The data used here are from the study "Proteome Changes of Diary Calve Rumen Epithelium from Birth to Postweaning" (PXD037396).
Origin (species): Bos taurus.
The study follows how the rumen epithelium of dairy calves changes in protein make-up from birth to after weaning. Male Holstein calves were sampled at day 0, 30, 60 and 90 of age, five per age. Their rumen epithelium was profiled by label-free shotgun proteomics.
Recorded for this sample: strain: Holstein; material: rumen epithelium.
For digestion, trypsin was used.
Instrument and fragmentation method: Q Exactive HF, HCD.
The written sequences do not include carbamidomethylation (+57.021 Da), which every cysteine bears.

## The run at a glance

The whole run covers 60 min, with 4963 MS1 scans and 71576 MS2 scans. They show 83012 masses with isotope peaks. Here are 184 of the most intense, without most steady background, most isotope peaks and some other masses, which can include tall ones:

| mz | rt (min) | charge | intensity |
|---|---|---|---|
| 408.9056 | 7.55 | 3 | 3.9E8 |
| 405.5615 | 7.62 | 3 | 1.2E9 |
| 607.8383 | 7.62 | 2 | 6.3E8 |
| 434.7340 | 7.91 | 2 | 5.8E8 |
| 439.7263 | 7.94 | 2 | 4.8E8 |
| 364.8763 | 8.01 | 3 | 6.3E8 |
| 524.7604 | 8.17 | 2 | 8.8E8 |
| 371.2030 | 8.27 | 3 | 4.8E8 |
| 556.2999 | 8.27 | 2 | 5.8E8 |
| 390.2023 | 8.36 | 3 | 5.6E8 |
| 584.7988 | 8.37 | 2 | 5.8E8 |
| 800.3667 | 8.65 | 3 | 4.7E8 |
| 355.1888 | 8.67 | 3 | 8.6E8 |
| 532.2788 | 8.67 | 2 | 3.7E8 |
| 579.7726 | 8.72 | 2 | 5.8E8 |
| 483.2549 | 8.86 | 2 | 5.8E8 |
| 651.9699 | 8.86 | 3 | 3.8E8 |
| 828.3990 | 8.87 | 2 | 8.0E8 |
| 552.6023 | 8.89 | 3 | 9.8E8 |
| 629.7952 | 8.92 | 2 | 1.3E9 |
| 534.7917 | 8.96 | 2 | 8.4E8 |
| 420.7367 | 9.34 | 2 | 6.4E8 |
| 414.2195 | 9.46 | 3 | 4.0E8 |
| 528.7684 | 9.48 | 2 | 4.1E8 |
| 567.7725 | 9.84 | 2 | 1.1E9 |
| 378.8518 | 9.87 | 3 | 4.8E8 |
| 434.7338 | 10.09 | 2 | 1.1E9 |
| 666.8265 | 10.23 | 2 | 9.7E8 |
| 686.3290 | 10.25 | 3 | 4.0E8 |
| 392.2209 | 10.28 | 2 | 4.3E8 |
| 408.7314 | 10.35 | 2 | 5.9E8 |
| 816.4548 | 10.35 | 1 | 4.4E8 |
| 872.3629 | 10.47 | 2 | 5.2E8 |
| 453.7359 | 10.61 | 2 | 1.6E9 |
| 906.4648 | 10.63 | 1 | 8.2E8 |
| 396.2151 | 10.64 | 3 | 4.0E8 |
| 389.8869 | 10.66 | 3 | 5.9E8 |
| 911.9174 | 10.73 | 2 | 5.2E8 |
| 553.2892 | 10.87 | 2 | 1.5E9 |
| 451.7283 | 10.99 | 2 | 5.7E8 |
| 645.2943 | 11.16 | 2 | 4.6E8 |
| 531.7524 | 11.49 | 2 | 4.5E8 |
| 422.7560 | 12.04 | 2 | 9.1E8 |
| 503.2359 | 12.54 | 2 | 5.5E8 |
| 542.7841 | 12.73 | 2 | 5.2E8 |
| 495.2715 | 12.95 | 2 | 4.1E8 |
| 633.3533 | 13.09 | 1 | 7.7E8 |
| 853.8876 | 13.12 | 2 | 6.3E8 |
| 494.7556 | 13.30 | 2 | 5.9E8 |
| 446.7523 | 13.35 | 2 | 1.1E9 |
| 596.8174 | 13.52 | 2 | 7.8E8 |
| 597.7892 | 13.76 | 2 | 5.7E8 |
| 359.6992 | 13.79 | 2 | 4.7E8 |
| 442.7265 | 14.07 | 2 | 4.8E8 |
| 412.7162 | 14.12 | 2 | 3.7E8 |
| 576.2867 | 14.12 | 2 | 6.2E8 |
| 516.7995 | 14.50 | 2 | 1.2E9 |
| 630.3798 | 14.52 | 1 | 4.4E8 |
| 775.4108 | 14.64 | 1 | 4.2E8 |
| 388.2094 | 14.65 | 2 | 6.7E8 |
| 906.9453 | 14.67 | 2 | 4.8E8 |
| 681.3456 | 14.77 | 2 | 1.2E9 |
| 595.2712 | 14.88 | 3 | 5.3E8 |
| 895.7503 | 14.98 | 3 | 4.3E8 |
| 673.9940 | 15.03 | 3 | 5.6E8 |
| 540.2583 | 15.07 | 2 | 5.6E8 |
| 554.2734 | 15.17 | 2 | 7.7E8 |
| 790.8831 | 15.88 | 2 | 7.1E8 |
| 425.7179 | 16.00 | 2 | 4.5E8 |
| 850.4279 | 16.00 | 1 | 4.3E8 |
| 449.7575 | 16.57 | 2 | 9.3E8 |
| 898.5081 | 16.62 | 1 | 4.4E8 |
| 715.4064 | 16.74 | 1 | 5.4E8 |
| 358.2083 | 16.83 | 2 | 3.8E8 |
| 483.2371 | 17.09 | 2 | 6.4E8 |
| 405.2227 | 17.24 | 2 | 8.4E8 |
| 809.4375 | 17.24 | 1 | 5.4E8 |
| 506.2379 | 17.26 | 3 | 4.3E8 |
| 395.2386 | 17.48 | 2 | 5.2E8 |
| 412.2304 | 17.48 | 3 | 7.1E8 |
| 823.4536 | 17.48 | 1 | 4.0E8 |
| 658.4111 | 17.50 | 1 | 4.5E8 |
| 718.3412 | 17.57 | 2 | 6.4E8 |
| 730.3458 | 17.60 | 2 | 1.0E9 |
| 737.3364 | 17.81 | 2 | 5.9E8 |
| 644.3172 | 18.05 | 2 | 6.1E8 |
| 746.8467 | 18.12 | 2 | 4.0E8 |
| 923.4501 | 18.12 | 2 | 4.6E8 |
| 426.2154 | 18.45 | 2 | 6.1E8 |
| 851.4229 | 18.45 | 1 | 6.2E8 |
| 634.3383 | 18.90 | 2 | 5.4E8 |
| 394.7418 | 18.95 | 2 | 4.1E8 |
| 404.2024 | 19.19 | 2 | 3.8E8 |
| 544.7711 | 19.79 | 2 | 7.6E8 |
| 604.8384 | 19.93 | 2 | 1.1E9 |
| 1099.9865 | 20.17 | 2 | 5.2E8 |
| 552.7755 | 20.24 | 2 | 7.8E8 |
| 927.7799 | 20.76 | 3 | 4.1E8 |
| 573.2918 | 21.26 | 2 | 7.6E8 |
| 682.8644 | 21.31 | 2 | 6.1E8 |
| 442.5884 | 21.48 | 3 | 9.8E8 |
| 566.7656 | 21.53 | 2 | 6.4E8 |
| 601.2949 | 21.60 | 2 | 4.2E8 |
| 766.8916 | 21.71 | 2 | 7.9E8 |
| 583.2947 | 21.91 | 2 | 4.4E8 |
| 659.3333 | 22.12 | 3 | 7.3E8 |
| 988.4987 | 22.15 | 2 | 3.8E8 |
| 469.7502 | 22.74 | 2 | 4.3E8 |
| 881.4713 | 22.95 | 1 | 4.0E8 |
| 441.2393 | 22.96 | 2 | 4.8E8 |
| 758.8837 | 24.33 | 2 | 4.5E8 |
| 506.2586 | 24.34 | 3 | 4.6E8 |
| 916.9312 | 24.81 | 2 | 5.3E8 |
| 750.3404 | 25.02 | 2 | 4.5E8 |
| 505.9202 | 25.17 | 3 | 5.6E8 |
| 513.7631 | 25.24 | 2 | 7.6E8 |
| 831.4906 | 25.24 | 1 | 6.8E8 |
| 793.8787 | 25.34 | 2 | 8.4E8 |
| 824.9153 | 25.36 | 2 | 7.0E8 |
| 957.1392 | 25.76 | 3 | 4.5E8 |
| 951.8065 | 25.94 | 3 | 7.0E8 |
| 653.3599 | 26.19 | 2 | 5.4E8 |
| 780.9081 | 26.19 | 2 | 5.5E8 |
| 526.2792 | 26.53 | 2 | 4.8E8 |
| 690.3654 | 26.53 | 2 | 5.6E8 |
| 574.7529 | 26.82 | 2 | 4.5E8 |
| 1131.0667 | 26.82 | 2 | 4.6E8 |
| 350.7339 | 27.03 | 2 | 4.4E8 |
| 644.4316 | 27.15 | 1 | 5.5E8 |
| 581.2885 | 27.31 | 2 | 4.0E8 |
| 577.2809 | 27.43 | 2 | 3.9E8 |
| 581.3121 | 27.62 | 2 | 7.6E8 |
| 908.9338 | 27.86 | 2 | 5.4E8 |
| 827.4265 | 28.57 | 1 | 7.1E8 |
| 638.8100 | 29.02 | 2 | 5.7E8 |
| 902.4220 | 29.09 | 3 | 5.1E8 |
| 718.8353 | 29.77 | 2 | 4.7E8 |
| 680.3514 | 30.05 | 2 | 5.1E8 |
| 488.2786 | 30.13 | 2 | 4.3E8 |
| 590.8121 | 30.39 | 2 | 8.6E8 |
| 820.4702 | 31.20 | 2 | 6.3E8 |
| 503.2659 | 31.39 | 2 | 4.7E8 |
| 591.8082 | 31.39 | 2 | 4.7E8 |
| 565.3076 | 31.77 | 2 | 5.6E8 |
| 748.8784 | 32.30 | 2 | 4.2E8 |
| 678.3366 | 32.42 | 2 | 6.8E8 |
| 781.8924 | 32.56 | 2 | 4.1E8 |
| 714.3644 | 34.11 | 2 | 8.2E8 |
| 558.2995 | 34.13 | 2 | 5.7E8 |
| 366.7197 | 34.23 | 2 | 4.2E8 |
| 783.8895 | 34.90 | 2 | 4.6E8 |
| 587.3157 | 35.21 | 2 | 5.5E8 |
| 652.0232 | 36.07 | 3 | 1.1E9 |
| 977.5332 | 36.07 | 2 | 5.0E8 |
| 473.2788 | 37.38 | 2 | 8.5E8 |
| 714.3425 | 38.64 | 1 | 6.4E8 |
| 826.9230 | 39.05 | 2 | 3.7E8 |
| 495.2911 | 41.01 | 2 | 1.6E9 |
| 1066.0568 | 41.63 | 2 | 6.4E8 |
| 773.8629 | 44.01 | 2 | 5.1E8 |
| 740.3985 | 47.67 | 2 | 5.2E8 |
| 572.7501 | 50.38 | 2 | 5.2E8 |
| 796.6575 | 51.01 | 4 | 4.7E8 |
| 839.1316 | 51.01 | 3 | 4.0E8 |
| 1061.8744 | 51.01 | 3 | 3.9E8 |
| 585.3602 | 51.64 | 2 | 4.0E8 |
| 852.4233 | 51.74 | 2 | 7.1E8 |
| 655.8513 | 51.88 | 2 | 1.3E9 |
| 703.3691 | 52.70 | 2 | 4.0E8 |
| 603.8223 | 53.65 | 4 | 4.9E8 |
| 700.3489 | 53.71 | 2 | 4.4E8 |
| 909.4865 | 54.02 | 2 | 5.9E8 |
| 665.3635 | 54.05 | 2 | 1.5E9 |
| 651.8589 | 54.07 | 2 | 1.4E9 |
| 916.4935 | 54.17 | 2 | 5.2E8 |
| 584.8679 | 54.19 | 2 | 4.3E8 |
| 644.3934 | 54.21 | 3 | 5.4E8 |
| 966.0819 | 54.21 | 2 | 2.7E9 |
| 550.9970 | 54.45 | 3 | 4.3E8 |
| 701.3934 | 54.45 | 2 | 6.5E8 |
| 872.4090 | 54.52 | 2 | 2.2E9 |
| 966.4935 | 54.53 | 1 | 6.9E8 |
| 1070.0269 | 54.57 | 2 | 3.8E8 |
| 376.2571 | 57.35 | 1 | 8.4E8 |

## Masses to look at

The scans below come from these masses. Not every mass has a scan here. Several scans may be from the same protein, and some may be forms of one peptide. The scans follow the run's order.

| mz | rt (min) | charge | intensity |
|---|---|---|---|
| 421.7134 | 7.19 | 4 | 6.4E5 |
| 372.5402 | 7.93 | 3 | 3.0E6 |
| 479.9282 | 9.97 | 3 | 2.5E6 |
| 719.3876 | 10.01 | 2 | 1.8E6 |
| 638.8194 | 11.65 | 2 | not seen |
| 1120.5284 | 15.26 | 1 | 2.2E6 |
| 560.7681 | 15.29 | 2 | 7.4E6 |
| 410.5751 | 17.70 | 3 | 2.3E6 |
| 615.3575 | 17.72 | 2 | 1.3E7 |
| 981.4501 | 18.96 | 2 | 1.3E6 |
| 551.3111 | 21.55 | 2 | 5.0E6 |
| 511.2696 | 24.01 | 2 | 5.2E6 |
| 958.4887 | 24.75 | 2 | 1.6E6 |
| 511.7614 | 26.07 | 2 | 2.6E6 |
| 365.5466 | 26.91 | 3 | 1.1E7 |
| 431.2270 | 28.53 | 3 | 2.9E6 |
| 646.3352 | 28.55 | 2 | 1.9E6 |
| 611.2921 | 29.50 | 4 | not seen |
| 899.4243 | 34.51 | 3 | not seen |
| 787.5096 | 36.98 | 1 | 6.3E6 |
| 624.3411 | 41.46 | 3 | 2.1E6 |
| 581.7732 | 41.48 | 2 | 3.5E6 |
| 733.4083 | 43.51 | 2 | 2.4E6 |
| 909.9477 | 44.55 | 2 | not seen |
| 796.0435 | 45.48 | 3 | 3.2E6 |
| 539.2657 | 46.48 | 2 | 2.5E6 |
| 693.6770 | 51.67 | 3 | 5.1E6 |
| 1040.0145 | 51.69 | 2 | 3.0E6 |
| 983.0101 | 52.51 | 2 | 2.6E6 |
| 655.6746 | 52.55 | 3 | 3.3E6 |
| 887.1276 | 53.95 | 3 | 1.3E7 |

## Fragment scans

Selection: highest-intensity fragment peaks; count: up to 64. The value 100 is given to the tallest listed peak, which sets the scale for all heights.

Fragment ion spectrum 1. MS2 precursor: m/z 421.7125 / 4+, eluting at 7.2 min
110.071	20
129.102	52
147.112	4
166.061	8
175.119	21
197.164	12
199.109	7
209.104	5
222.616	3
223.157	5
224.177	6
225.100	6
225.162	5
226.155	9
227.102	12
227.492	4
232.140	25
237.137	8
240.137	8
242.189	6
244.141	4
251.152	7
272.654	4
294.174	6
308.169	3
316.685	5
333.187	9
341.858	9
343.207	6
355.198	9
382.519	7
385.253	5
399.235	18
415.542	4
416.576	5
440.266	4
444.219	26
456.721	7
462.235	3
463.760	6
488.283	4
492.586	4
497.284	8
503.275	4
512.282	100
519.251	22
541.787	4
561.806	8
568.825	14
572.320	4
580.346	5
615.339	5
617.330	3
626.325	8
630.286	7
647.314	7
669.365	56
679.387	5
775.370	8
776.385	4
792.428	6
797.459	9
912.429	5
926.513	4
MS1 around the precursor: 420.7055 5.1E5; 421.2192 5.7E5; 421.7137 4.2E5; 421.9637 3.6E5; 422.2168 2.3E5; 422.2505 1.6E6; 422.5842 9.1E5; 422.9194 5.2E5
What each peak is: 175.12 is y1 | 110.07 is immonium H | 497.28 is y10^2+ | 626.33 is y12^2+ | 561.81 is y11^2+ | 343.21 is y3 | 679.39 is y7 | 209.10 is b2 | 492.59 is y14^3+ | 440.27 is y4 | 488.28 is y10-H2O^2+ | 617.33 is y12-H2O^2+
Candidate peptides:
1) AHSHEEASRPAAPPAR | strong
Source protein: Signal-induced proliferation-associated protein 1 (SIPA1, A0AAA9TDI5)

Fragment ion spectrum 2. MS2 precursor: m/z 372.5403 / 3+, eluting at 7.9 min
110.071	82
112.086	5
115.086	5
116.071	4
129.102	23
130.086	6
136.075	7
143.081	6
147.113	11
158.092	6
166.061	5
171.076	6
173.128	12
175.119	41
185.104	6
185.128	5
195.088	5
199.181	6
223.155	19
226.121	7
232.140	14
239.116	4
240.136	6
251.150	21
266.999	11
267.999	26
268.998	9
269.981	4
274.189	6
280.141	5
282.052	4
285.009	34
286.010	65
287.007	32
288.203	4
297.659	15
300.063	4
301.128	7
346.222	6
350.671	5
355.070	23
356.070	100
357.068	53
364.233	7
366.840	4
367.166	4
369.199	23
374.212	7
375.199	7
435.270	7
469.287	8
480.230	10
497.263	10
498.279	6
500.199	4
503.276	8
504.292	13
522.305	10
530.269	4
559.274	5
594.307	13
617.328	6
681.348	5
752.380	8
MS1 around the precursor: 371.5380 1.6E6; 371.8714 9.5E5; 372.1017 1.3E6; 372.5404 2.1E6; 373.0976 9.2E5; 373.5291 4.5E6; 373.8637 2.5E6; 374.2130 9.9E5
What each peak is: 110.07 is immonium H | 175.12 is y1 | 369.20 is y3 | 251.15 is b2 | 223.16 is a2 | 297.66 is y5^2+ | 232.14 is y2 | 594.31 is y5 | 504.29 is b5-H2O | 522.31 is b5 | 480.23 is y4-NH3 | 497.26 is y4 | 752.38 is y7 | 435.27 is b4 | 374.21 is b7^2+ | 364.23 is b3 | 346.22 is b3-H2O | 158.09 is y1-NH3 | 185.10 is y3^2+ | 681.35 is y6 | 112.09 is immonium R-NH3
Candidate peptides:
1) HLLASPQHGR | very strong
Source protein: NBAS subunit of NRZ tethering complex (NBAS, A0A3Q1MF39)

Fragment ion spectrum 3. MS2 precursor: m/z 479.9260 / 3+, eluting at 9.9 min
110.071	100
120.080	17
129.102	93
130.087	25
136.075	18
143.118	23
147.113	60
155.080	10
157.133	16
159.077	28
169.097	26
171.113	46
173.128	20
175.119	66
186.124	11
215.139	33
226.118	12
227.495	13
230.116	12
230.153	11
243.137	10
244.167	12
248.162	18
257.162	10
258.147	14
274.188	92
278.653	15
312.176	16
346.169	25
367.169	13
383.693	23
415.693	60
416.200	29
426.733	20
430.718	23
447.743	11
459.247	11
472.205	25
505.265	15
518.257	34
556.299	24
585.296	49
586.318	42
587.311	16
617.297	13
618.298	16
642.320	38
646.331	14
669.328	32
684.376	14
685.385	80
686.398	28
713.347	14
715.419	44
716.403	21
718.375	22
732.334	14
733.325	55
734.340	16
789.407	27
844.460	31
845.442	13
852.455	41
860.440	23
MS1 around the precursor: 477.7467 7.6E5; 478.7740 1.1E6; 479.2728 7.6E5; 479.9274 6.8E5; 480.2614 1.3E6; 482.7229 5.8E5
What each peak is: 110.07 is immonium H | 129.10 is y1-H2O | 147.11 is y1 | 586.32 is b5 | 852.46 is y7 | 642.32 is y5 | 130.09 is y1-NH3 | 426.73 is y7^2+ | 248.16 is y2 | 120.08 is b2-H2O^2+ | 505.27 is y4 | 646.33 is b11^2+ | 230.15 is y2-H2O | 257.16 is b2
Candidate peptides:
1) KQESLPLHQETK | very strong
Source protein: Kinectin 1 (KTN1, A0AAA9SFW6)

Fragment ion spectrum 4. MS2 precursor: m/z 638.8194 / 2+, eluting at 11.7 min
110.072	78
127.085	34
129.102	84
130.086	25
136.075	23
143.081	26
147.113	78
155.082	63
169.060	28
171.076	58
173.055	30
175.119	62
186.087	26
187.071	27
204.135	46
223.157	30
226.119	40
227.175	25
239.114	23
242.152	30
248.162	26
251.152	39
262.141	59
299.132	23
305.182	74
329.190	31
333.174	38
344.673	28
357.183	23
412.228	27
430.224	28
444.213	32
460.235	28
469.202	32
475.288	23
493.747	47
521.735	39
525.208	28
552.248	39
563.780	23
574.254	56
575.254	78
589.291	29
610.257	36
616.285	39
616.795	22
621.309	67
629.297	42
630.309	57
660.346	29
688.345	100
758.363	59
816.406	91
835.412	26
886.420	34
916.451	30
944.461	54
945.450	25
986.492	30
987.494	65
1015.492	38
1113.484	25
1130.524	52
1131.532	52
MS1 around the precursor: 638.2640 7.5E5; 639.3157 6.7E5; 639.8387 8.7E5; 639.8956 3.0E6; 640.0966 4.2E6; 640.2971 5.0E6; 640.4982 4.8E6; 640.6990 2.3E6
What each peak is: 688.35 is b6 | 816.41 is b7 | 129.10 is y1-H2O | 575.25 is b5 | 147.11 is y1 | 987.49 is a9 | 262.14 is y2 | 630.31 is precursor-NH3^2+ | 944.46 is b8 | 1131.53 is b10 isotope | 1130.52 is b10 | 552.25 is y10-NH3^2+ | 1015.49 is b9 | 333.17 is y3 | 444.21 is b4 | 329.19 is a3 | 589.29 is y5 | 660.35 is a6 | 344.67 is b6^2+ | 130.09 is y1-NH3 | 1113.48 is b10-NH3 | 357.18 is b3
Candidate peptides:
1) RAESMLQQADK | very strong
Source protein: Plastin-3 (PLS3, A7E3Q8)

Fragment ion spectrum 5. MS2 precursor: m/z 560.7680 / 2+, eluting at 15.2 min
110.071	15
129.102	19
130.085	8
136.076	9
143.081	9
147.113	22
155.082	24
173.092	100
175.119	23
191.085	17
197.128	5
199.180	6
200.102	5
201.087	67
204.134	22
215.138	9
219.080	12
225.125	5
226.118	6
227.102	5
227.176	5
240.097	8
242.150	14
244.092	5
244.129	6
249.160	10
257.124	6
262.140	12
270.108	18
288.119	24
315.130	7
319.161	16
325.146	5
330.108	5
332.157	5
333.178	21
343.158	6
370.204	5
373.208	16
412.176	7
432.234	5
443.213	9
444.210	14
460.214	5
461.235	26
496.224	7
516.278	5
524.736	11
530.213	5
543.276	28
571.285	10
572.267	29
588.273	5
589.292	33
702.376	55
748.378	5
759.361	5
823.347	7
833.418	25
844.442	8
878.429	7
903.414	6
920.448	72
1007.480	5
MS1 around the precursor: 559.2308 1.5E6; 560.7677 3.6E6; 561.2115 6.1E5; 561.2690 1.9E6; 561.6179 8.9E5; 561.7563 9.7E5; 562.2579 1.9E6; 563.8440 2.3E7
Relative to scan 4, the neutral mass is about 156.10 Da lighter. Recurring here: that scan's y1, y2, y3 and y5. Moved by the same mass: that scan's b3 to 201.09 (b2 here).
What each peak is: 173.09 is a2 | 920.45 is y8 | 201.09 is b2 | 702.38 is y6 | 589.29 is y5 | 572.27 is y5-NH3 | 461.24 is y4 | 833.42 is y7 | 288.12 is b3 | 147.11 is y1 | 333.18 is y3 | 129.10 is y1-H2O | 270.11 is b3-H2O | 191.09 is SM-CO internal | 444.21 is y4-NH3 | 242.15 is LQ internal | 262.14 is y2 | 219.08 is SM internal | 571.29 is y5-H2O | 130.09 is y1-NH3 | 315.13 is QAD internal | 257.12 is QQ internal | 244.13 is y2-H2O | 903.41 is y8-NH3 | 200.10 is QA internal
Candidate peptides:
1) AESMLQQADK | very strong
Source protein: Plastin-3 (PLS3, A7E3Q8)

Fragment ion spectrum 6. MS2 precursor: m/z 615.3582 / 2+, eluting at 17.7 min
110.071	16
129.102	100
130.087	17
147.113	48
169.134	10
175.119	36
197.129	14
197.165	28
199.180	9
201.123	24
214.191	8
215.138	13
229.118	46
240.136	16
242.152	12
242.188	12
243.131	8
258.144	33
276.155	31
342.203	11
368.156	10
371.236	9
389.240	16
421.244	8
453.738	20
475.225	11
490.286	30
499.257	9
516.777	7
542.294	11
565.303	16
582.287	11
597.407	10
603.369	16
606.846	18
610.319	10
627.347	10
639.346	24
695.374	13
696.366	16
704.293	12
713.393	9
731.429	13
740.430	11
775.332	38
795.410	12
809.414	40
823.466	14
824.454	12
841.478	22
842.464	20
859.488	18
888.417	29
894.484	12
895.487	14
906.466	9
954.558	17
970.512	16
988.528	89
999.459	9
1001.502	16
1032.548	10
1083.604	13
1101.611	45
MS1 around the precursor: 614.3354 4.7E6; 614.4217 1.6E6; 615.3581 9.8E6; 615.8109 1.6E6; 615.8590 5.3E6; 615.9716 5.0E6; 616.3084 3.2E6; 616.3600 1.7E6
What each peak is: 129.10 is y1-H2O | 988.53 is y8 | 147.11 is y1 | 1101.61 is y9 | 258.14 is y2-H2O | 276.16 is y2 | 490.29 is y4 | 841.48 is b7 | 842.46 is y7-NH3 | 606.85 is precursor-NH3^2+ | 859.49 is y7 | 130.09 is y1-NH3 | 954.56 is b8 | 970.51 is y8-H2O | 389.24 is y3 | 603.37 is y5 | 197.13 is LT-H2O internal | 823.47 is b7-H2O | 215.14 is LT internal | 731.43 is y6 | 1083.60 is b9 | 242.15 is QL internal | 242.19 is b2 | 824.45 is b7-NH3 | 740.43 is b6 | 610.32 is b5-NH3 | 627.35 is b5 | 214.19 is a2 | 421.24 is b7^2+
Candidate peptides:
1) KIEQQLTLEK | very strong
Source protein: Leukocyte elastase inhibitor (SERPINB1, Q1JPB0)

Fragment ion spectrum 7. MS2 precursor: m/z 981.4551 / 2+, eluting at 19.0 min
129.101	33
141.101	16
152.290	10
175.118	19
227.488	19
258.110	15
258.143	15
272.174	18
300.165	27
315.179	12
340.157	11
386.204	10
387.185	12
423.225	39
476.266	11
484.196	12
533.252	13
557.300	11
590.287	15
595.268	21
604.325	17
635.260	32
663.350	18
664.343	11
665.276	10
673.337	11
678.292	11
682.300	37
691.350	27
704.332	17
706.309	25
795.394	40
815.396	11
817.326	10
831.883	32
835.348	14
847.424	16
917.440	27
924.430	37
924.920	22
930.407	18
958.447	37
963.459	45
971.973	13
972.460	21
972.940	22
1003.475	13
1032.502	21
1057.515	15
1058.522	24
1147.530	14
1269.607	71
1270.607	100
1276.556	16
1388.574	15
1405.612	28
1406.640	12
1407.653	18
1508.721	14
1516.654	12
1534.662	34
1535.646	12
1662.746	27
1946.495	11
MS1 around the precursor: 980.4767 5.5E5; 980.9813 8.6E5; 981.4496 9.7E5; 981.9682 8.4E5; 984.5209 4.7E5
What each peak is: 958.45 is y7-NH3 | 1534.66 is y12 | 129.10 is y1-H2O | 831.88 is y13^2+ | 1405.61 is y11 | 300.17 is b2 | 1662.75 is y13 | 972.94 is precursor-NH3^2+ | 924.92 is y14^2+ | 1032.50 is y8 | 972.46 is precursor-H2O^2+ | 272.17 is a2 | 930.41 is b7 | 1276.56 is y10 | 847.42 is y6 | 1388.57 is y11-NH3 | 258.14 is y2-NH3 | 1147.53 is y9 | 533.25 is y4 | 1516.65 is y12-H2O | 387.19 is y3-NH3 | 815.40 is b6 | 557.30 is b4 | 386.20 is y3-H2O
Candidate peptides:
1) LWKEEEDGQWKEEQK | strong
Source protein: Protein SEC13 homolog (SEC13, Q3ZCC9)

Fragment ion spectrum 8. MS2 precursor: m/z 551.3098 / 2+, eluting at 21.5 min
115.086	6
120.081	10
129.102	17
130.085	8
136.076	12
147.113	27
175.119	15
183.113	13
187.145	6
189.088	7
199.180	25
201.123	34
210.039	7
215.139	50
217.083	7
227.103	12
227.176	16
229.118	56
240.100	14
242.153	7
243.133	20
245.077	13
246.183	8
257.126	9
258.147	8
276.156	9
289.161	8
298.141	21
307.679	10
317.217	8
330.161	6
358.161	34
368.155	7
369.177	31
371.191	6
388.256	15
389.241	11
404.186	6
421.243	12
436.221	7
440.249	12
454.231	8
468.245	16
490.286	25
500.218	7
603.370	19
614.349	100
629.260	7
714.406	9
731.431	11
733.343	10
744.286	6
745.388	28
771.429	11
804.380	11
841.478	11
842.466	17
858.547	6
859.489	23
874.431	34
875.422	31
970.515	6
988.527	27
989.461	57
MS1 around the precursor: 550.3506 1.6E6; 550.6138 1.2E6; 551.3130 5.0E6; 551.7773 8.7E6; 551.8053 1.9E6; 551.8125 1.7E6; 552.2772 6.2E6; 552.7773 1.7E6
Compared with scan 6, the neutral mass is about 128.10 Da lighter. Recurring here: that scan's y1, y2, y3, y4, y5, y6, y7 and y8.
What each peak is: 215.14 is a2 | 988.53 is y8 | 147.11 is y1 | 490.29 is y4 | 859.49 is y7 | 243.13 is b2 | 603.37 is y5 | 842.47 is y7-NH3 | 129.10 is y1-H2O | 421.24 is y7-H2O^2+ | 389.24 is y3 | 731.43 is y6 | 841.48 is y7-H2O | 276.16 is y2 | 714.41 is y6-NH3 | 130.09 is y1-NH3 | 258.15 is y2-H2O | 371.19 is b3 | 970.52 is y8-H2O
Candidate peptides:
1) IEQQLTLEK | very strong
Source protein: Leukocyte elastase inhibitor (SERPINB1, Q1JPB0)
Looks chimeric with: IDEMPEAAVK, charge 2, m/z 551.78; its peaks: 229.12 is b2 | 246.18 is y2 | 317.22 is y3 | 358.16 is b3 | 388.26 is y4 | 614.35 is y6 | 745.39 is y7 | 874.43 is y8 | 989.46 is y9

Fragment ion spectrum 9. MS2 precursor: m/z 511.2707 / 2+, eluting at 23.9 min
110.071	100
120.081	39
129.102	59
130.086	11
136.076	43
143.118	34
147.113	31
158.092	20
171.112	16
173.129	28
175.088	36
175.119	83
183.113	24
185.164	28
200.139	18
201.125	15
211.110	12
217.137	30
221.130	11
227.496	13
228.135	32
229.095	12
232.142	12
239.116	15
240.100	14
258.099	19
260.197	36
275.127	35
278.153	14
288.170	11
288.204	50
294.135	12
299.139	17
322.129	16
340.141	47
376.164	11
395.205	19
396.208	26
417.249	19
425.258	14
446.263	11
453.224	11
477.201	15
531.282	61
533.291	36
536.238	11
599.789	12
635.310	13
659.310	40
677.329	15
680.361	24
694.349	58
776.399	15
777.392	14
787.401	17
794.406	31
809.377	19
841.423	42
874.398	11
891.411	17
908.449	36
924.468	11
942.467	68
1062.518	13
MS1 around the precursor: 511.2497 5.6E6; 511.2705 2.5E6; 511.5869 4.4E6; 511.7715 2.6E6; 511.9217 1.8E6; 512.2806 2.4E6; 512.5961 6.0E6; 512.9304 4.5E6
What each peak is: 129.10 is y1-H2O | 120.08 is immonium F | 908.45 is y8 | 533.29 is y5 | 260.20 is y2 | 228.14 is b2 | 147.11 is y1 | 794.41 is y7 | 680.36 is y6 | 200.14 is a2 | 776.40 is y7-H2O | 211.11 is b2-NH3 | 376.16 is NNF internal | 446.26 is y4 | 130.09 is y1-NH3
Candidate peptides:
1) INNFSADIK | very strong
Source protein: Plastin-3 (PLS3, A7E3Q8)

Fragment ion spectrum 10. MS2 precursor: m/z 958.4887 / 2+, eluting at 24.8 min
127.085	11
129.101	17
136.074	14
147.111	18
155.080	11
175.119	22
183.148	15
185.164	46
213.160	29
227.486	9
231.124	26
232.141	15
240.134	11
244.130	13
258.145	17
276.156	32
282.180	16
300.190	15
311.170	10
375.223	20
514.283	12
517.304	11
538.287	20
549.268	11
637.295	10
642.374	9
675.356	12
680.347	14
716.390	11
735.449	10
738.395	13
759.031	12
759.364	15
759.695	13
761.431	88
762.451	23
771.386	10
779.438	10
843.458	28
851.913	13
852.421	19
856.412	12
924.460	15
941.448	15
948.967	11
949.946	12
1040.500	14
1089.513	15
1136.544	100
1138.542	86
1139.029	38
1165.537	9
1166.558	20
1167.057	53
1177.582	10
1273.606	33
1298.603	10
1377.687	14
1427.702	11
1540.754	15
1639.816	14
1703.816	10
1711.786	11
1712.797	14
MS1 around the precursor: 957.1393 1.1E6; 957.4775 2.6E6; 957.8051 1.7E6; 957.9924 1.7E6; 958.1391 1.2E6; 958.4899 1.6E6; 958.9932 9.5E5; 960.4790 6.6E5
What each peak is: 1136.54 is y10 | 761.43 is b7-H2O | 185.16 is a2 | 1273.61 is y11 | 276.16 is y2 | 213.16 is b2 | 375.22 is y3 | 538.29 is y4 | 852.42 is y15^2+ isotope | 147.11 is y1 | 258.15 is y2-H2O | 129.10 is y1-H2O | 282.18 is b3-H2O | 300.19 is b3 | 1540.75 is b14 | 924.46 is y8 | 1377.69 is b13 | 1639.82 is b15 | 680.35 is b13-H2O^2+ | 136.07 is immonium Y | 738.40 is y6 | 244.13 is DK internal | 851.91 is y15^2+ | 514.28 is b5 | 948.97 is precursor-H2O^2+ | 1177.58 is b11 | 779.44 is b7 | 637.30 is y11^2+ | 642.37 is b6
Candidate peptides:
1) VISVDKHPDADSLYVEK via the M+1 peak | very strong
Source protein: Tyrosine--tRNA ligase, cytoplasmic (YARS1, Q29465)

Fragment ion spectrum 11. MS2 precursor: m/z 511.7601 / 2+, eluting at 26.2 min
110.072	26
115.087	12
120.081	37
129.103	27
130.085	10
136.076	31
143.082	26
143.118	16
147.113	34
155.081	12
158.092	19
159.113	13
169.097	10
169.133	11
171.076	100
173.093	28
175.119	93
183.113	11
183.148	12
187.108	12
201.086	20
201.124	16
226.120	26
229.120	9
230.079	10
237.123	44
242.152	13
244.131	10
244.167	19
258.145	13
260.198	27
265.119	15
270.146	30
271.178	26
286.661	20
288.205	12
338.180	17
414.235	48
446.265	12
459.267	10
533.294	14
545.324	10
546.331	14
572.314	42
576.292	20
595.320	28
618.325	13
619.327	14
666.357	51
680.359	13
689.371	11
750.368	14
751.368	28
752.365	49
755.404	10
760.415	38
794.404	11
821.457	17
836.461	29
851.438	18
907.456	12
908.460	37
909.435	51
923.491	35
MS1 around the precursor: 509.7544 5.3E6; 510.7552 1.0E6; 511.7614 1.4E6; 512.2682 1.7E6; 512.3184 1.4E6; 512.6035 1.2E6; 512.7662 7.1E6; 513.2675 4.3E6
Against scan 9, the neutral mass is about 0.98 Da heavier. Recurring here: that scan's y1, y2, y4, y5, y6 and y7. Moved by the same mass: scan 9's b2 to 229.12, y8 to 909.44.
What each peak is: 909.44 is y8 | 120.08 is immonium F | 147.11 is y1 | 260.20 is y2 | 129.10 is y1-H2O | 201.12 is a2 | 533.29 is y5 | 680.36 is y6 | 258.15 is y5-H2O^2+ | 446.27 is y4 | 794.40 is y7 | 130.09 is y1-NH3 | 229.12 is b2
Candidate peptides:
1) IN(+0.98)NFSADIK | very strong
Source protein: Plastin-3 (PLS3, A7E3Q8)

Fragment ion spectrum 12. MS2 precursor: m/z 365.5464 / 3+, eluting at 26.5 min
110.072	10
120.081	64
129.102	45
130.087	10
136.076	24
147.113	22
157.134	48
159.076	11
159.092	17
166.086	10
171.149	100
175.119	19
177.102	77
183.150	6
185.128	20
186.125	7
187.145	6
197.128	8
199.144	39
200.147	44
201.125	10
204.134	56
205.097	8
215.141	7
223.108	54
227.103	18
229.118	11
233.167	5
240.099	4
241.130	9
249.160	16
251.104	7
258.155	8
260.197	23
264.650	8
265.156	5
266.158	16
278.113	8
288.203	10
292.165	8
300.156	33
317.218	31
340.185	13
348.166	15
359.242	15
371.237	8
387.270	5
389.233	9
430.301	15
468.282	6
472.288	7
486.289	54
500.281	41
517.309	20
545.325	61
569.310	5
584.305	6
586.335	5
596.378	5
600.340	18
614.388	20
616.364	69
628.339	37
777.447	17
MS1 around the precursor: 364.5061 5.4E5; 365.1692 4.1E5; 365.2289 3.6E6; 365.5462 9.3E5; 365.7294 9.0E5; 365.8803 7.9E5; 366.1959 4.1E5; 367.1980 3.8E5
What each peak is: 177.10 is a2 | 120.08 is immonium F | 486.29 is y4 | 129.10 is y1-H2O | 136.08 is immonium Y | 260.20 is y2 | 147.11 is y1 | 614.39 is y5 | 777.45 is y6 | 340.19 is PEL internal | 130.09 is y1-NH3 | 205.10 is b2 | 468.28 is y4-H2O | 596.38 is y5-H2O
Candidate peptides:
1) GFIYKPELK | very strong
Source protein: Fibrillin-1 (FBN1, P98133)

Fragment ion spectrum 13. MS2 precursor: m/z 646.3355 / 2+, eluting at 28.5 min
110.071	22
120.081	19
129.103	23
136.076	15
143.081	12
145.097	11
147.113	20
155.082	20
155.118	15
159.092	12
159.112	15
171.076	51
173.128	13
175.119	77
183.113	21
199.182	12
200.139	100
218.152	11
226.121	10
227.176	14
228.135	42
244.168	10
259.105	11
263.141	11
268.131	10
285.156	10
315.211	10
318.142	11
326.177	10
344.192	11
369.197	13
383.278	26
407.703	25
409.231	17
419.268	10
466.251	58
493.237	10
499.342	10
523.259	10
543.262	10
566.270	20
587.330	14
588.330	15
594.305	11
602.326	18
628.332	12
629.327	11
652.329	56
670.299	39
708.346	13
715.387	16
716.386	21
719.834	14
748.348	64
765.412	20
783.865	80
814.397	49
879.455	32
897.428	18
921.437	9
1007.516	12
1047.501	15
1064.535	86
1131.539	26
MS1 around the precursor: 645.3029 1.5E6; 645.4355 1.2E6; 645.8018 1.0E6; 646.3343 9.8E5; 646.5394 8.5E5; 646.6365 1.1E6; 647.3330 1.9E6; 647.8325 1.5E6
What each peak is: 200.14 is a2 | 1064.54 is y9 | 175.12 is y1 | 466.25 is y4 | 652.33 is y5 | 228.14 is b2 | 879.46 is y7 | 110.07 is immonium H | 765.41 is y6 | 409.23 is y3 | 1047.50 is y9-NH3 | 159.09 is immonium W | 1007.52 is y8 | 268.13 is b3-NH3 | 285.16 is b3
Candidate peptides:
1) NLGQNLWGPHR | very strong
Source protein: Protein RCC2 (RCC2, A6QL85)

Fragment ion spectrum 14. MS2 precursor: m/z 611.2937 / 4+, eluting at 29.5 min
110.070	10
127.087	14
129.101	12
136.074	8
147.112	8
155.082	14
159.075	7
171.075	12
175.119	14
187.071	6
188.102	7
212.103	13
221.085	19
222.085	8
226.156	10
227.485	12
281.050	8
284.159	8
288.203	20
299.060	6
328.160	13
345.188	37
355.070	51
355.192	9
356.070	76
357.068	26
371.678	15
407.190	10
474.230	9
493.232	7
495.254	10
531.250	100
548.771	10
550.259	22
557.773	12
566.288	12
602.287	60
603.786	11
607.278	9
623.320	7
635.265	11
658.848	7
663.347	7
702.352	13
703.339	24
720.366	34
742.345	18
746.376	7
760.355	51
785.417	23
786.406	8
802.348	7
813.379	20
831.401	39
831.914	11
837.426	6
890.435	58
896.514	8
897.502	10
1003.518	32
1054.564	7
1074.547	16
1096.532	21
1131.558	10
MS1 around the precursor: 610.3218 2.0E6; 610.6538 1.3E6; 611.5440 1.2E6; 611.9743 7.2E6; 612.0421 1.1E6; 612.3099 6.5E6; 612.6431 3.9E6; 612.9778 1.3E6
What each peak is: 785.42 is y7 | 288.20 is y2 | 175.12 is y1 | 635.27 is b10^2+ | 110.07 is immonium H | 136.07 is immonium Y | 802.35 is b6
Candidate peptides:
1) RGDYFYHSENPKYPEVGDLR | strong
Source protein: TMEM43 protein (TMEM43, A6QQR5)

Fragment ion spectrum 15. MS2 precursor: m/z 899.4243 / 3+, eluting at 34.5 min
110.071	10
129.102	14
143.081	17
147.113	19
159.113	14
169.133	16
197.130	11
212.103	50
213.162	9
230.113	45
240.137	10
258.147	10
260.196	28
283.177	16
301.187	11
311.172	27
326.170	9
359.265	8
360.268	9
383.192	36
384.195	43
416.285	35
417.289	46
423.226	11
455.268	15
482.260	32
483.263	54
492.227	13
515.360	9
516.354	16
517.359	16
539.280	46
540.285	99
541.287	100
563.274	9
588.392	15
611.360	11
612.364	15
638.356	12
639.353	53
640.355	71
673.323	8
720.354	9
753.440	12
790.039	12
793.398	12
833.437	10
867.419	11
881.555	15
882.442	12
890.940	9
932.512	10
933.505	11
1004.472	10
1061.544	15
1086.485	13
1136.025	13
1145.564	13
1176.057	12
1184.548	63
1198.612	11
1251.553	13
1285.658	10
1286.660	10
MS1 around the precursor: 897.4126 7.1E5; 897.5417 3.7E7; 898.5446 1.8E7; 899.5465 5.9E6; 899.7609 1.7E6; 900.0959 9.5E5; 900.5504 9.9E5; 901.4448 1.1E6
What each peak is: 1184.55 is y20^2+ | 212.10 is b3-H2O | 230.11 is b3 | 311.17 is b4-H2O | 147.11 is y1 | 143.08 is b2 | 129.10 is y1-H2O | 1251.55 is y11 | 492.23 is y4 | 1086.49 is y18^2+ | 1136.03 is y19^2+ | 110.07 is immonium H | 258.15 is y2-H2O | 326.17 is PVE internal | 563.27 is y5
Candidate peptides:
1) AASVPVEFQEHHLSEVQNMASEEK | strong
Source protein: Isocitrate dehydrogenase [NAD] subunit beta, mitochondrial (IDH3B, O77784)

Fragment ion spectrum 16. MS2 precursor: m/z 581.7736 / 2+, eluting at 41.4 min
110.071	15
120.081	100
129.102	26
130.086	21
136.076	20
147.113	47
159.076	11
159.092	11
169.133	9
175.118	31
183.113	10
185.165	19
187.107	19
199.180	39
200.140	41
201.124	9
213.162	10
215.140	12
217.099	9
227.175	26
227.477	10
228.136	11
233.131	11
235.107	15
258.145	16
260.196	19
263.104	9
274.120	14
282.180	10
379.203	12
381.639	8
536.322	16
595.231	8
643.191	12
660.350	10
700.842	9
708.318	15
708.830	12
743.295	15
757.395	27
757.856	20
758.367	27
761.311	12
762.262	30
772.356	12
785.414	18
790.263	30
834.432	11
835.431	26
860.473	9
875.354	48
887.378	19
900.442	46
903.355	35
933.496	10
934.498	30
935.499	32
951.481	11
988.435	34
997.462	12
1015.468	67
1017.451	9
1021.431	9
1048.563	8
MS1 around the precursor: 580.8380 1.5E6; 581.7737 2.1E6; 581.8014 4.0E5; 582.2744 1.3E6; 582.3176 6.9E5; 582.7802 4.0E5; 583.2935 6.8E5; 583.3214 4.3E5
What each peak is: 120.08 is immonium F | 1015.47 is y8 | 875.35 is a7 | 147.11 is y1 | 900.44 is y7 | 903.36 is b7 | 790.26 is b6 | 129.10 is y1-H2O | 130.09 is y1-NH3 | 260.20 is y2 | 785.41 is y6 | 235.11 is a2 | 643.19 is b5 | 997.46 is y8-H2O | 263.10 is b2
Candidate peptides:
1) FDDENFILK + a sodium ion in place of a proton (+21.982 Da) (site open) | strong
Source protein: Peptidyl-prolyl cis-trans isomerase A (PPIA, P62935) (or a close relative)

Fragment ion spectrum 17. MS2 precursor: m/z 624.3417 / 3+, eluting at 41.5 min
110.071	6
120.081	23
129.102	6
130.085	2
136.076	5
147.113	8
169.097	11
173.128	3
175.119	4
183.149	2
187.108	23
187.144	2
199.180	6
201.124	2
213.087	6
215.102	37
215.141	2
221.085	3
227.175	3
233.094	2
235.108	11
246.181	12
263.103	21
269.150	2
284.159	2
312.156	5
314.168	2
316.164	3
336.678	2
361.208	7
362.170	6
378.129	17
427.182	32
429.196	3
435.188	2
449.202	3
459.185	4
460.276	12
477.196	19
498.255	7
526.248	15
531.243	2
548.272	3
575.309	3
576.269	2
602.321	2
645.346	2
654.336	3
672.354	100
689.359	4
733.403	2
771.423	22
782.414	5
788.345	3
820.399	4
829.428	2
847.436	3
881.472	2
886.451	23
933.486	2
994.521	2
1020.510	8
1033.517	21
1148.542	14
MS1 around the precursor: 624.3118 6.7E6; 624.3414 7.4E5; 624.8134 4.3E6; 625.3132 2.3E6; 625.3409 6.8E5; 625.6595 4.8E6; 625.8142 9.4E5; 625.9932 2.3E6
What each peak is: 147.11 is y1 | 129.10 is y1-H2O | 110.07 is immonium H | 782.41 is y6 | 136.08 is immonium Y | 575.31 is y10-NH3^2+ | 733.40 is y13^2+ | 645.35 is y5 | 881.47 is y7 | 130.09 is y1-NH3
Candidate peptides:
1) YNKGELTALVHQLQEK | strong
Source protein: Kinectin 1 (KTN1, A0AAA9SFW6)

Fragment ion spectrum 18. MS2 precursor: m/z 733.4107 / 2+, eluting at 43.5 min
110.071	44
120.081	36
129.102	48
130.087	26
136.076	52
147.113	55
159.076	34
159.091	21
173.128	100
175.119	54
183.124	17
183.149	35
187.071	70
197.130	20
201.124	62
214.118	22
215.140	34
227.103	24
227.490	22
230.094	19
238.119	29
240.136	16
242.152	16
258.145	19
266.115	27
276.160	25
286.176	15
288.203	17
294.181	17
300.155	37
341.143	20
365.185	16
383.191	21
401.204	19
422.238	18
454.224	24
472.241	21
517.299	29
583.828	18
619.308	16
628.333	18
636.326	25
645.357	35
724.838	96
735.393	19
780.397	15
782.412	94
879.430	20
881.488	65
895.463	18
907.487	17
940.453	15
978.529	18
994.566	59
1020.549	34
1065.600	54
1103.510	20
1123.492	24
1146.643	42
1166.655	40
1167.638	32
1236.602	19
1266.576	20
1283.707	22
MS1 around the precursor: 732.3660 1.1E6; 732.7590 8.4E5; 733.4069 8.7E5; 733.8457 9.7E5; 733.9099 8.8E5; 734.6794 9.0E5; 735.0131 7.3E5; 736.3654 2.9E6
Compared with scan 17, this peptide measures about 405.20 Da lighter. The peaks in common include scan 17's y1, y5, y6 and y7.
What each peak is: 782.41 is y6 | 187.07 is b2 | 881.49 is y7 | 994.57 is y8 | 147.11 is y1 | 1065.60 is y9 | 129.10 is y1-H2O | 110.07 is immonium H | 1166.66 is y10 | 300.16 is b3 | 645.36 is y5 | 159.08 is a2 | 517.30 is y4 | 130.09 is y1-NH3 | 276.16 is y2 | 454.22 is b5-H2O | 472.24 is b5 | 383.19 is b4-H2O | 258.15 is y2-H2O | 401.20 is b4 | 628.33 is y5-NH3 | 583.83 is y10^2+ | 286.18 is LTA internal
Candidate peptides:
1) GELTALVHQLQEK | strong
Source protein: Kinectin 1 (KTN1, A0AAA9SFW6)

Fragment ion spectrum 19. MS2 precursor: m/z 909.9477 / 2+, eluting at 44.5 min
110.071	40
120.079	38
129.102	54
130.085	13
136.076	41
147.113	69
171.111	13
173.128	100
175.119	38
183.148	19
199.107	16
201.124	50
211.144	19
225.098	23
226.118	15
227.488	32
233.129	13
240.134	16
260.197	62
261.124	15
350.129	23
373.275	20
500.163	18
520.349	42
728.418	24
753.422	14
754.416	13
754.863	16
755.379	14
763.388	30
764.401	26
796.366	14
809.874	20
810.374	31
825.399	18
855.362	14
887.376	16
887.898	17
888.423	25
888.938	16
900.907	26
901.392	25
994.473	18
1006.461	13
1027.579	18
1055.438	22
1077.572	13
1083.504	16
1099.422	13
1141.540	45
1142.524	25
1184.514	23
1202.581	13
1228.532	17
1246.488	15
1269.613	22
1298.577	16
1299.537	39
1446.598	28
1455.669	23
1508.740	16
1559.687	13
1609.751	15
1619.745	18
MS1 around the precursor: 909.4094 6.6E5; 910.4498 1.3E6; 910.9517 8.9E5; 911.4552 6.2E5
Relative to scan 16, the neutral mass is about 656.35 Da heavier. The peaks in common include scan 16's y1 and y2. Shifted by that mass: that scan's b5 to 1299.54 (b11 here), b6 to 1446.60 (b12 here), b7 to 1559.69 (b13 here).
What each peak is: 173.13 is a2 | 147.11 is y1 | 260.20 is y2 | 129.10 is y1-H2O | 201.12 is b2 | 1141.54 is y9 | 520.35 is y4 | 136.08 is immonium Y | 1299.54 is b11 | 120.08 is immonium F | 810.37 is y13^2+ isotope | 1446.60 is b12 | 1184.51 is b10 | 809.87 is y13^2+ | 373.28 is y3 | 994.47 is y8 | 130.09 is y1-NH3 | 1559.69 is b13
Candidate peptides:
1) SIYGEKFDDEN(+0.98)FILK | very strong
Source protein: Peptidyl-prolyl cis-trans isomerase A (PPIA, P62935)

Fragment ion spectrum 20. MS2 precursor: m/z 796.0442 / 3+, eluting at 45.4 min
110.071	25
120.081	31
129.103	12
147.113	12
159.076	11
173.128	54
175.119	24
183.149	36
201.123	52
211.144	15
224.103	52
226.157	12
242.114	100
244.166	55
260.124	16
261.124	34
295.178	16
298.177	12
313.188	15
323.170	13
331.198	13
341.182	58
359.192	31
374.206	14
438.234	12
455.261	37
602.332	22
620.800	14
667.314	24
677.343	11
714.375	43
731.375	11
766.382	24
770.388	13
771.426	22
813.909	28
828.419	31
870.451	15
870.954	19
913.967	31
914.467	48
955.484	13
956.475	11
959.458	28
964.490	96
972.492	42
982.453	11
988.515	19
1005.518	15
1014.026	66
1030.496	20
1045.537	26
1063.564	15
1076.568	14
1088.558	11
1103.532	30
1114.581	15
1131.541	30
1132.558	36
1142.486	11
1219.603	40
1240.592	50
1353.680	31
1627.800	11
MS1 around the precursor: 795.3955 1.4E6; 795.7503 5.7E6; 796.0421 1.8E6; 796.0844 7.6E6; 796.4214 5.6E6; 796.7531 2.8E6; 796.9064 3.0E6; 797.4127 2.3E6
What each peak is: 714.38 is y6 | 828.42 is y7 | 1131.54 is y10 | 959.46 is y8 | 110.07 is immonium H | 766.38 is b7 | 175.12 is y1 | 667.31 is b6 | 1030.50 is y9 | 1142.49 is b10 | 982.45 is b9
Candidate peptides:
1) SHNSQLVTDCITAMNPDDVLR | very strong
Source protein: 3'(2'),5'-bisphosphate nucleotidase 1 (BPNT1, Q3ZCK3)
Looks chimeric with: GTTVVTSLSSVLHDEKEFPNPK, charge 3, m/z 795.75; its peaks: 147.11 is y1 | 159.08 is b2 | 244.17 is y2 | 260.12 is b3 | 359.19 is b4 | 455.26 is y4 | 602.33 is y5 | 731.38 is y6 | 1103.53 is y9 | 1240.59 is y10 | 1353.68 is y11

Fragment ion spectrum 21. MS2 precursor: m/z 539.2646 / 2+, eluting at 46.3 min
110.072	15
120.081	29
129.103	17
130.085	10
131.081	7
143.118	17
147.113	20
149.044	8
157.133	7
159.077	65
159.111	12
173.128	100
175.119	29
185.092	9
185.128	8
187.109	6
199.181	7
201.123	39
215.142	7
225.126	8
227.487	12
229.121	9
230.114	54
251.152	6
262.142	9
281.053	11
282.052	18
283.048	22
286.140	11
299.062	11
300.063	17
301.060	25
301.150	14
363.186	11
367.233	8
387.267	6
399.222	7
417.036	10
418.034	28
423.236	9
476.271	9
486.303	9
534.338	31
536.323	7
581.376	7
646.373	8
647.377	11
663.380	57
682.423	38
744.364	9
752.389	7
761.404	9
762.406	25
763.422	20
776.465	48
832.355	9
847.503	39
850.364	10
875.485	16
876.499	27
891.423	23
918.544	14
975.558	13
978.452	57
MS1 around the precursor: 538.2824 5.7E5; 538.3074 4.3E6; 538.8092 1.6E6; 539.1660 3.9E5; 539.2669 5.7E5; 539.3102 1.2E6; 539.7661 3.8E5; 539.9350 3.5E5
What each peak is: 978.45 is y8 | 120.08 is immonium F | 891.42 is y7 | 147.11 is y1 | 129.10 is y1-H2O | 159.11 is a2 | 130.09 is y1-NH3 | 744.36 is y6 | 262.14 is y2 | 187.11 is b2
Candidate peptides:
1) VSFELFADK with a sodium ion in place of a proton (+21.982 Da) (unlocalised) | weak
Source protein: Peptidyl-prolyl cis-trans isomerase A (PPIA, P62935), if the peptide is right

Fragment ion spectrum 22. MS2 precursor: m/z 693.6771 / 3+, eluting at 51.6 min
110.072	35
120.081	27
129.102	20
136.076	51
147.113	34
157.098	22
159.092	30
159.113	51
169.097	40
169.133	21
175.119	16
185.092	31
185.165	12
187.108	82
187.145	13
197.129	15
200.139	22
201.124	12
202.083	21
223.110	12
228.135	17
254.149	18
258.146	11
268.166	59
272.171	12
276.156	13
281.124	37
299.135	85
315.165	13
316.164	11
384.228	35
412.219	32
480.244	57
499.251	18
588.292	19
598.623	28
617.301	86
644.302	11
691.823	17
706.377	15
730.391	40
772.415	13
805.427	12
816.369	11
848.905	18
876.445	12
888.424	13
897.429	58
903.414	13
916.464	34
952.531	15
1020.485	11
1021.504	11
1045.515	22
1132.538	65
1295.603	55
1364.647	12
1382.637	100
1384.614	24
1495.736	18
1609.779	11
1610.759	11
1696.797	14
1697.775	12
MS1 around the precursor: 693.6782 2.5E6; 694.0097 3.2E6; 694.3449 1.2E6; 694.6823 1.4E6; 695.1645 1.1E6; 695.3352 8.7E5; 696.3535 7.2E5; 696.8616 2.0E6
What each peak is: 1382.64 is y11 | 617.30 is y5 | 299.14 is PSN internal | 187.11 is b2 | 1132.54 is y9 | 268.17 is b3-H2O | 897.43 is y15^2+ | 480.24 is y4 | 1295.60 is y10 | 159.11 is a2 | 136.08 is immonium Y | 730.39 is y6 | 169.10 is b2-H2O | 281.12 is PSN-H2O internal | 110.07 is immonium H | 147.11 is y1 | 916.46 is y7 | 412.22 is PSNL internal | 185.09 is PS internal | 159.09 is immonium W | 598.62 is y15^3+ | 120.08 is immonium F | 157.10 is PS-CO internal | 1045.52 is y8 | 200.14 is NL-CO internal | 202.08 is SN internal | 169.13 is VP-CO internal | 129.10 is y1-H2O | 499.25 is PSNLS internal | 848.91 is y14^2+ | 1495.74 is y12 | 228.14 is NL internal | 691.82 is y11^2+ | 197.13 is VP internal | 1696.80 is y14 | 315.17 is SNL internal | 888.42 is y15-H2O^2+ | 276.16 is y2 | 1364.65 is y11-H2O | 201.12 is LS internal | 258.15 is y2-H2O | 1609.78 is y13
Candidate peptides:
1) VSVPSNLSYSEWLHGFEK | very strong
Source protein: Kinectin 1 (KTN1, A0AAA9SFW6)

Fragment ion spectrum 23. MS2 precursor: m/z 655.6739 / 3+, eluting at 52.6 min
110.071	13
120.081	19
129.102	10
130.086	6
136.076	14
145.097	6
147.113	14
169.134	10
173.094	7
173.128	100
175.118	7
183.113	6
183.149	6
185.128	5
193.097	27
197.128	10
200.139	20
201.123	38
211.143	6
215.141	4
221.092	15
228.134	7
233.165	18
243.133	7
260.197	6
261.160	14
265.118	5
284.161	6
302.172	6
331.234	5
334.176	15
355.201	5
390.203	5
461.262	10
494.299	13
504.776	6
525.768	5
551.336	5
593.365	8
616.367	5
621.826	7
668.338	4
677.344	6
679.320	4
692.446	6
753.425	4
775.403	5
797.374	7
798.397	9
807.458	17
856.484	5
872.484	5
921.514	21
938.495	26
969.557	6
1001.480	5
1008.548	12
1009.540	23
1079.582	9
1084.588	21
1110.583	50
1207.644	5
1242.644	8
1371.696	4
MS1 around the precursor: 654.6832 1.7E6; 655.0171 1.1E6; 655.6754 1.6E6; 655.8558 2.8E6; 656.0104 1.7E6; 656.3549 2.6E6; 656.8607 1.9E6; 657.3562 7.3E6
What each peak is: 193.10 is a2 | 921.51 is y9 | 120.08 is immonium F | 334.18 is b3 | 221.09 is b2 | 136.08 is immonium Y | 147.11 is y1 | 110.07 is immonium H | 1008.55 is y10 | 461.26 is y9^2+ | 129.10 is y1-H2O | 1079.58 is y11 | 1242.64 is y12 | 621.83 is y12^2+ | 130.09 is y1-NH3 | 677.34 is y13-H2O^2+ | 504.78 is y10^2+ | 616.37 is y6 | 390.20 is FLE internal | 1371.70 is y13 | 753.43 is y7
Candidate peptides:
1) GYIFLEYASPAHALDAVK | very strong
Source protein: Eukaryotic translation initiation factor 3 subunit B (EIF3B, A7MB16)
Looks chimeric with: TVTAMDVVYALK, charge 2, m/z 655.86; its peaks: 201.12 is b2 | 260.20 is y2 | 302.17 is b3 | 331.23 is y3 | 494.30 is y4 | 593.37 is y5 | 807.46 is y7 | 938.50 is y8 | 1009.54 is y9 | 1110.58 is y10

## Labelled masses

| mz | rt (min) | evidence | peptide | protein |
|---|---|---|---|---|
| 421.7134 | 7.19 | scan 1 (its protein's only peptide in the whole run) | AHSHEEASRPAAPPAR | SIPA1 (rests on one peptide) |
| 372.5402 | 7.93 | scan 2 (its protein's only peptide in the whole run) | HLLASPQHGR | NBAS (rests on one peptide) |
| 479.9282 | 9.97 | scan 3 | KQESLPLHQETK | KTN1 |
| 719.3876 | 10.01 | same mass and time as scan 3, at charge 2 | KQESLPLHQETK | KTN1 |
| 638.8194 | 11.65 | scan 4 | RAESMLQQADK | PLS3 |
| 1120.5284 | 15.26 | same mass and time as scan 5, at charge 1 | AESMLQQADK | PLS3 |
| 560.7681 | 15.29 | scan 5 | AESMLQQADK | PLS3 |
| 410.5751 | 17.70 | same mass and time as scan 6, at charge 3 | KIEQQLTLEK | SERPINB1 |
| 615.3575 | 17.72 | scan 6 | KIEQQLTLEK | SERPINB1 |
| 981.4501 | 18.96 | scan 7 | LWKEEEDGQWKEEQK | SEC13 |
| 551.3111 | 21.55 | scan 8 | IEQQLTLEK | SERPINB1 |
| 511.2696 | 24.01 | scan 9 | INNFSADIK | PLS3 |
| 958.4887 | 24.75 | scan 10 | VISVDKHPDADSLYVEK via the M+1 peak | YARS1 |
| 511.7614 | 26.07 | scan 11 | IN(+0.98)NFSADIK | PLS3 |
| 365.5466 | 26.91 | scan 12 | GFIYKPELK | FBN1 |
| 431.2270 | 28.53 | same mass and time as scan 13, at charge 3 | NLGQNLWGPHR | RCC2 |
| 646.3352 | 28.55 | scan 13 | NLGQNLWGPHR | RCC2 |
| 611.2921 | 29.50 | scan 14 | RGDYFYHSENPKYPEVGDLR | TMEM43 |
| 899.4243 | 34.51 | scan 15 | AASVPVEFQEHHLSEVQNMASEEK | IDH3B |
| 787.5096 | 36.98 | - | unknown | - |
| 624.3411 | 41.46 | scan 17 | YNKGELTALVHQLQEK | KTN1 |
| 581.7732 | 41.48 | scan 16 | FDDENFILK and a sodium ion in place of a proton (+21.982 Da), position not fixed by the fragments | PPIA (or a close relative) |
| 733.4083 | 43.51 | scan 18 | GELTALVHQLQEK | KTN1 |
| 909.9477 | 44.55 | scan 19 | SIYGEKFDDEN(+0.98)FILK | PPIA |
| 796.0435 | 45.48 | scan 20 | SHNSQLVTDCITAMNPDDVLR | BPNT1 |
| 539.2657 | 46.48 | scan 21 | VSFELFADK with a sodium ion in place of a proton (+21.982 Da) (unlocalised) (only a guess) | PPIA, if the peptide is right |
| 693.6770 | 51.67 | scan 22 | VSVPSNLSYSEWLHGFEK | KTN1 |
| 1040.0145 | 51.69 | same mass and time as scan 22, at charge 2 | VSVPSNLSYSEWLHGFEK | KTN1 |
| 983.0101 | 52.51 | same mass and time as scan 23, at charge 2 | GYIFLEYASPAHALDAVK | EIF3B |
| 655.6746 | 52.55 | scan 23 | GYIFLEYASPAHALDAVK | EIF3B |
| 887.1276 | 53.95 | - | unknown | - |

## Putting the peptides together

- Scans 3, 17, 18 and 22: 4 peptides of Kinectin 1 (KTN1, A0AAA9SFW6). These scans cover residues 190-201, 322-337 and 1083-1100 of its 1357 residues.
- Scans 4, 5, 9 and 11: 3 peptides of Plastin-3 (PLS3, A7E3Q8). These scans cover residues 289-297 and 336-346 of its 630 residues.
- Scans 6 and 8: 2 peptides of Leukocyte elastase inhibitor (SERPINB1, Q1JPB0). These scans cover residues 244-253 of its 377 residues.
- Scans 16 and 19: 2 peptides of Peptidyl-prolyl cis-trans isomerase A (PPIA, P62935). These scans cover residues 77-91 of its 164 residues. 1 of the peptides could also come from a close relative. Scan 21 may belong here too.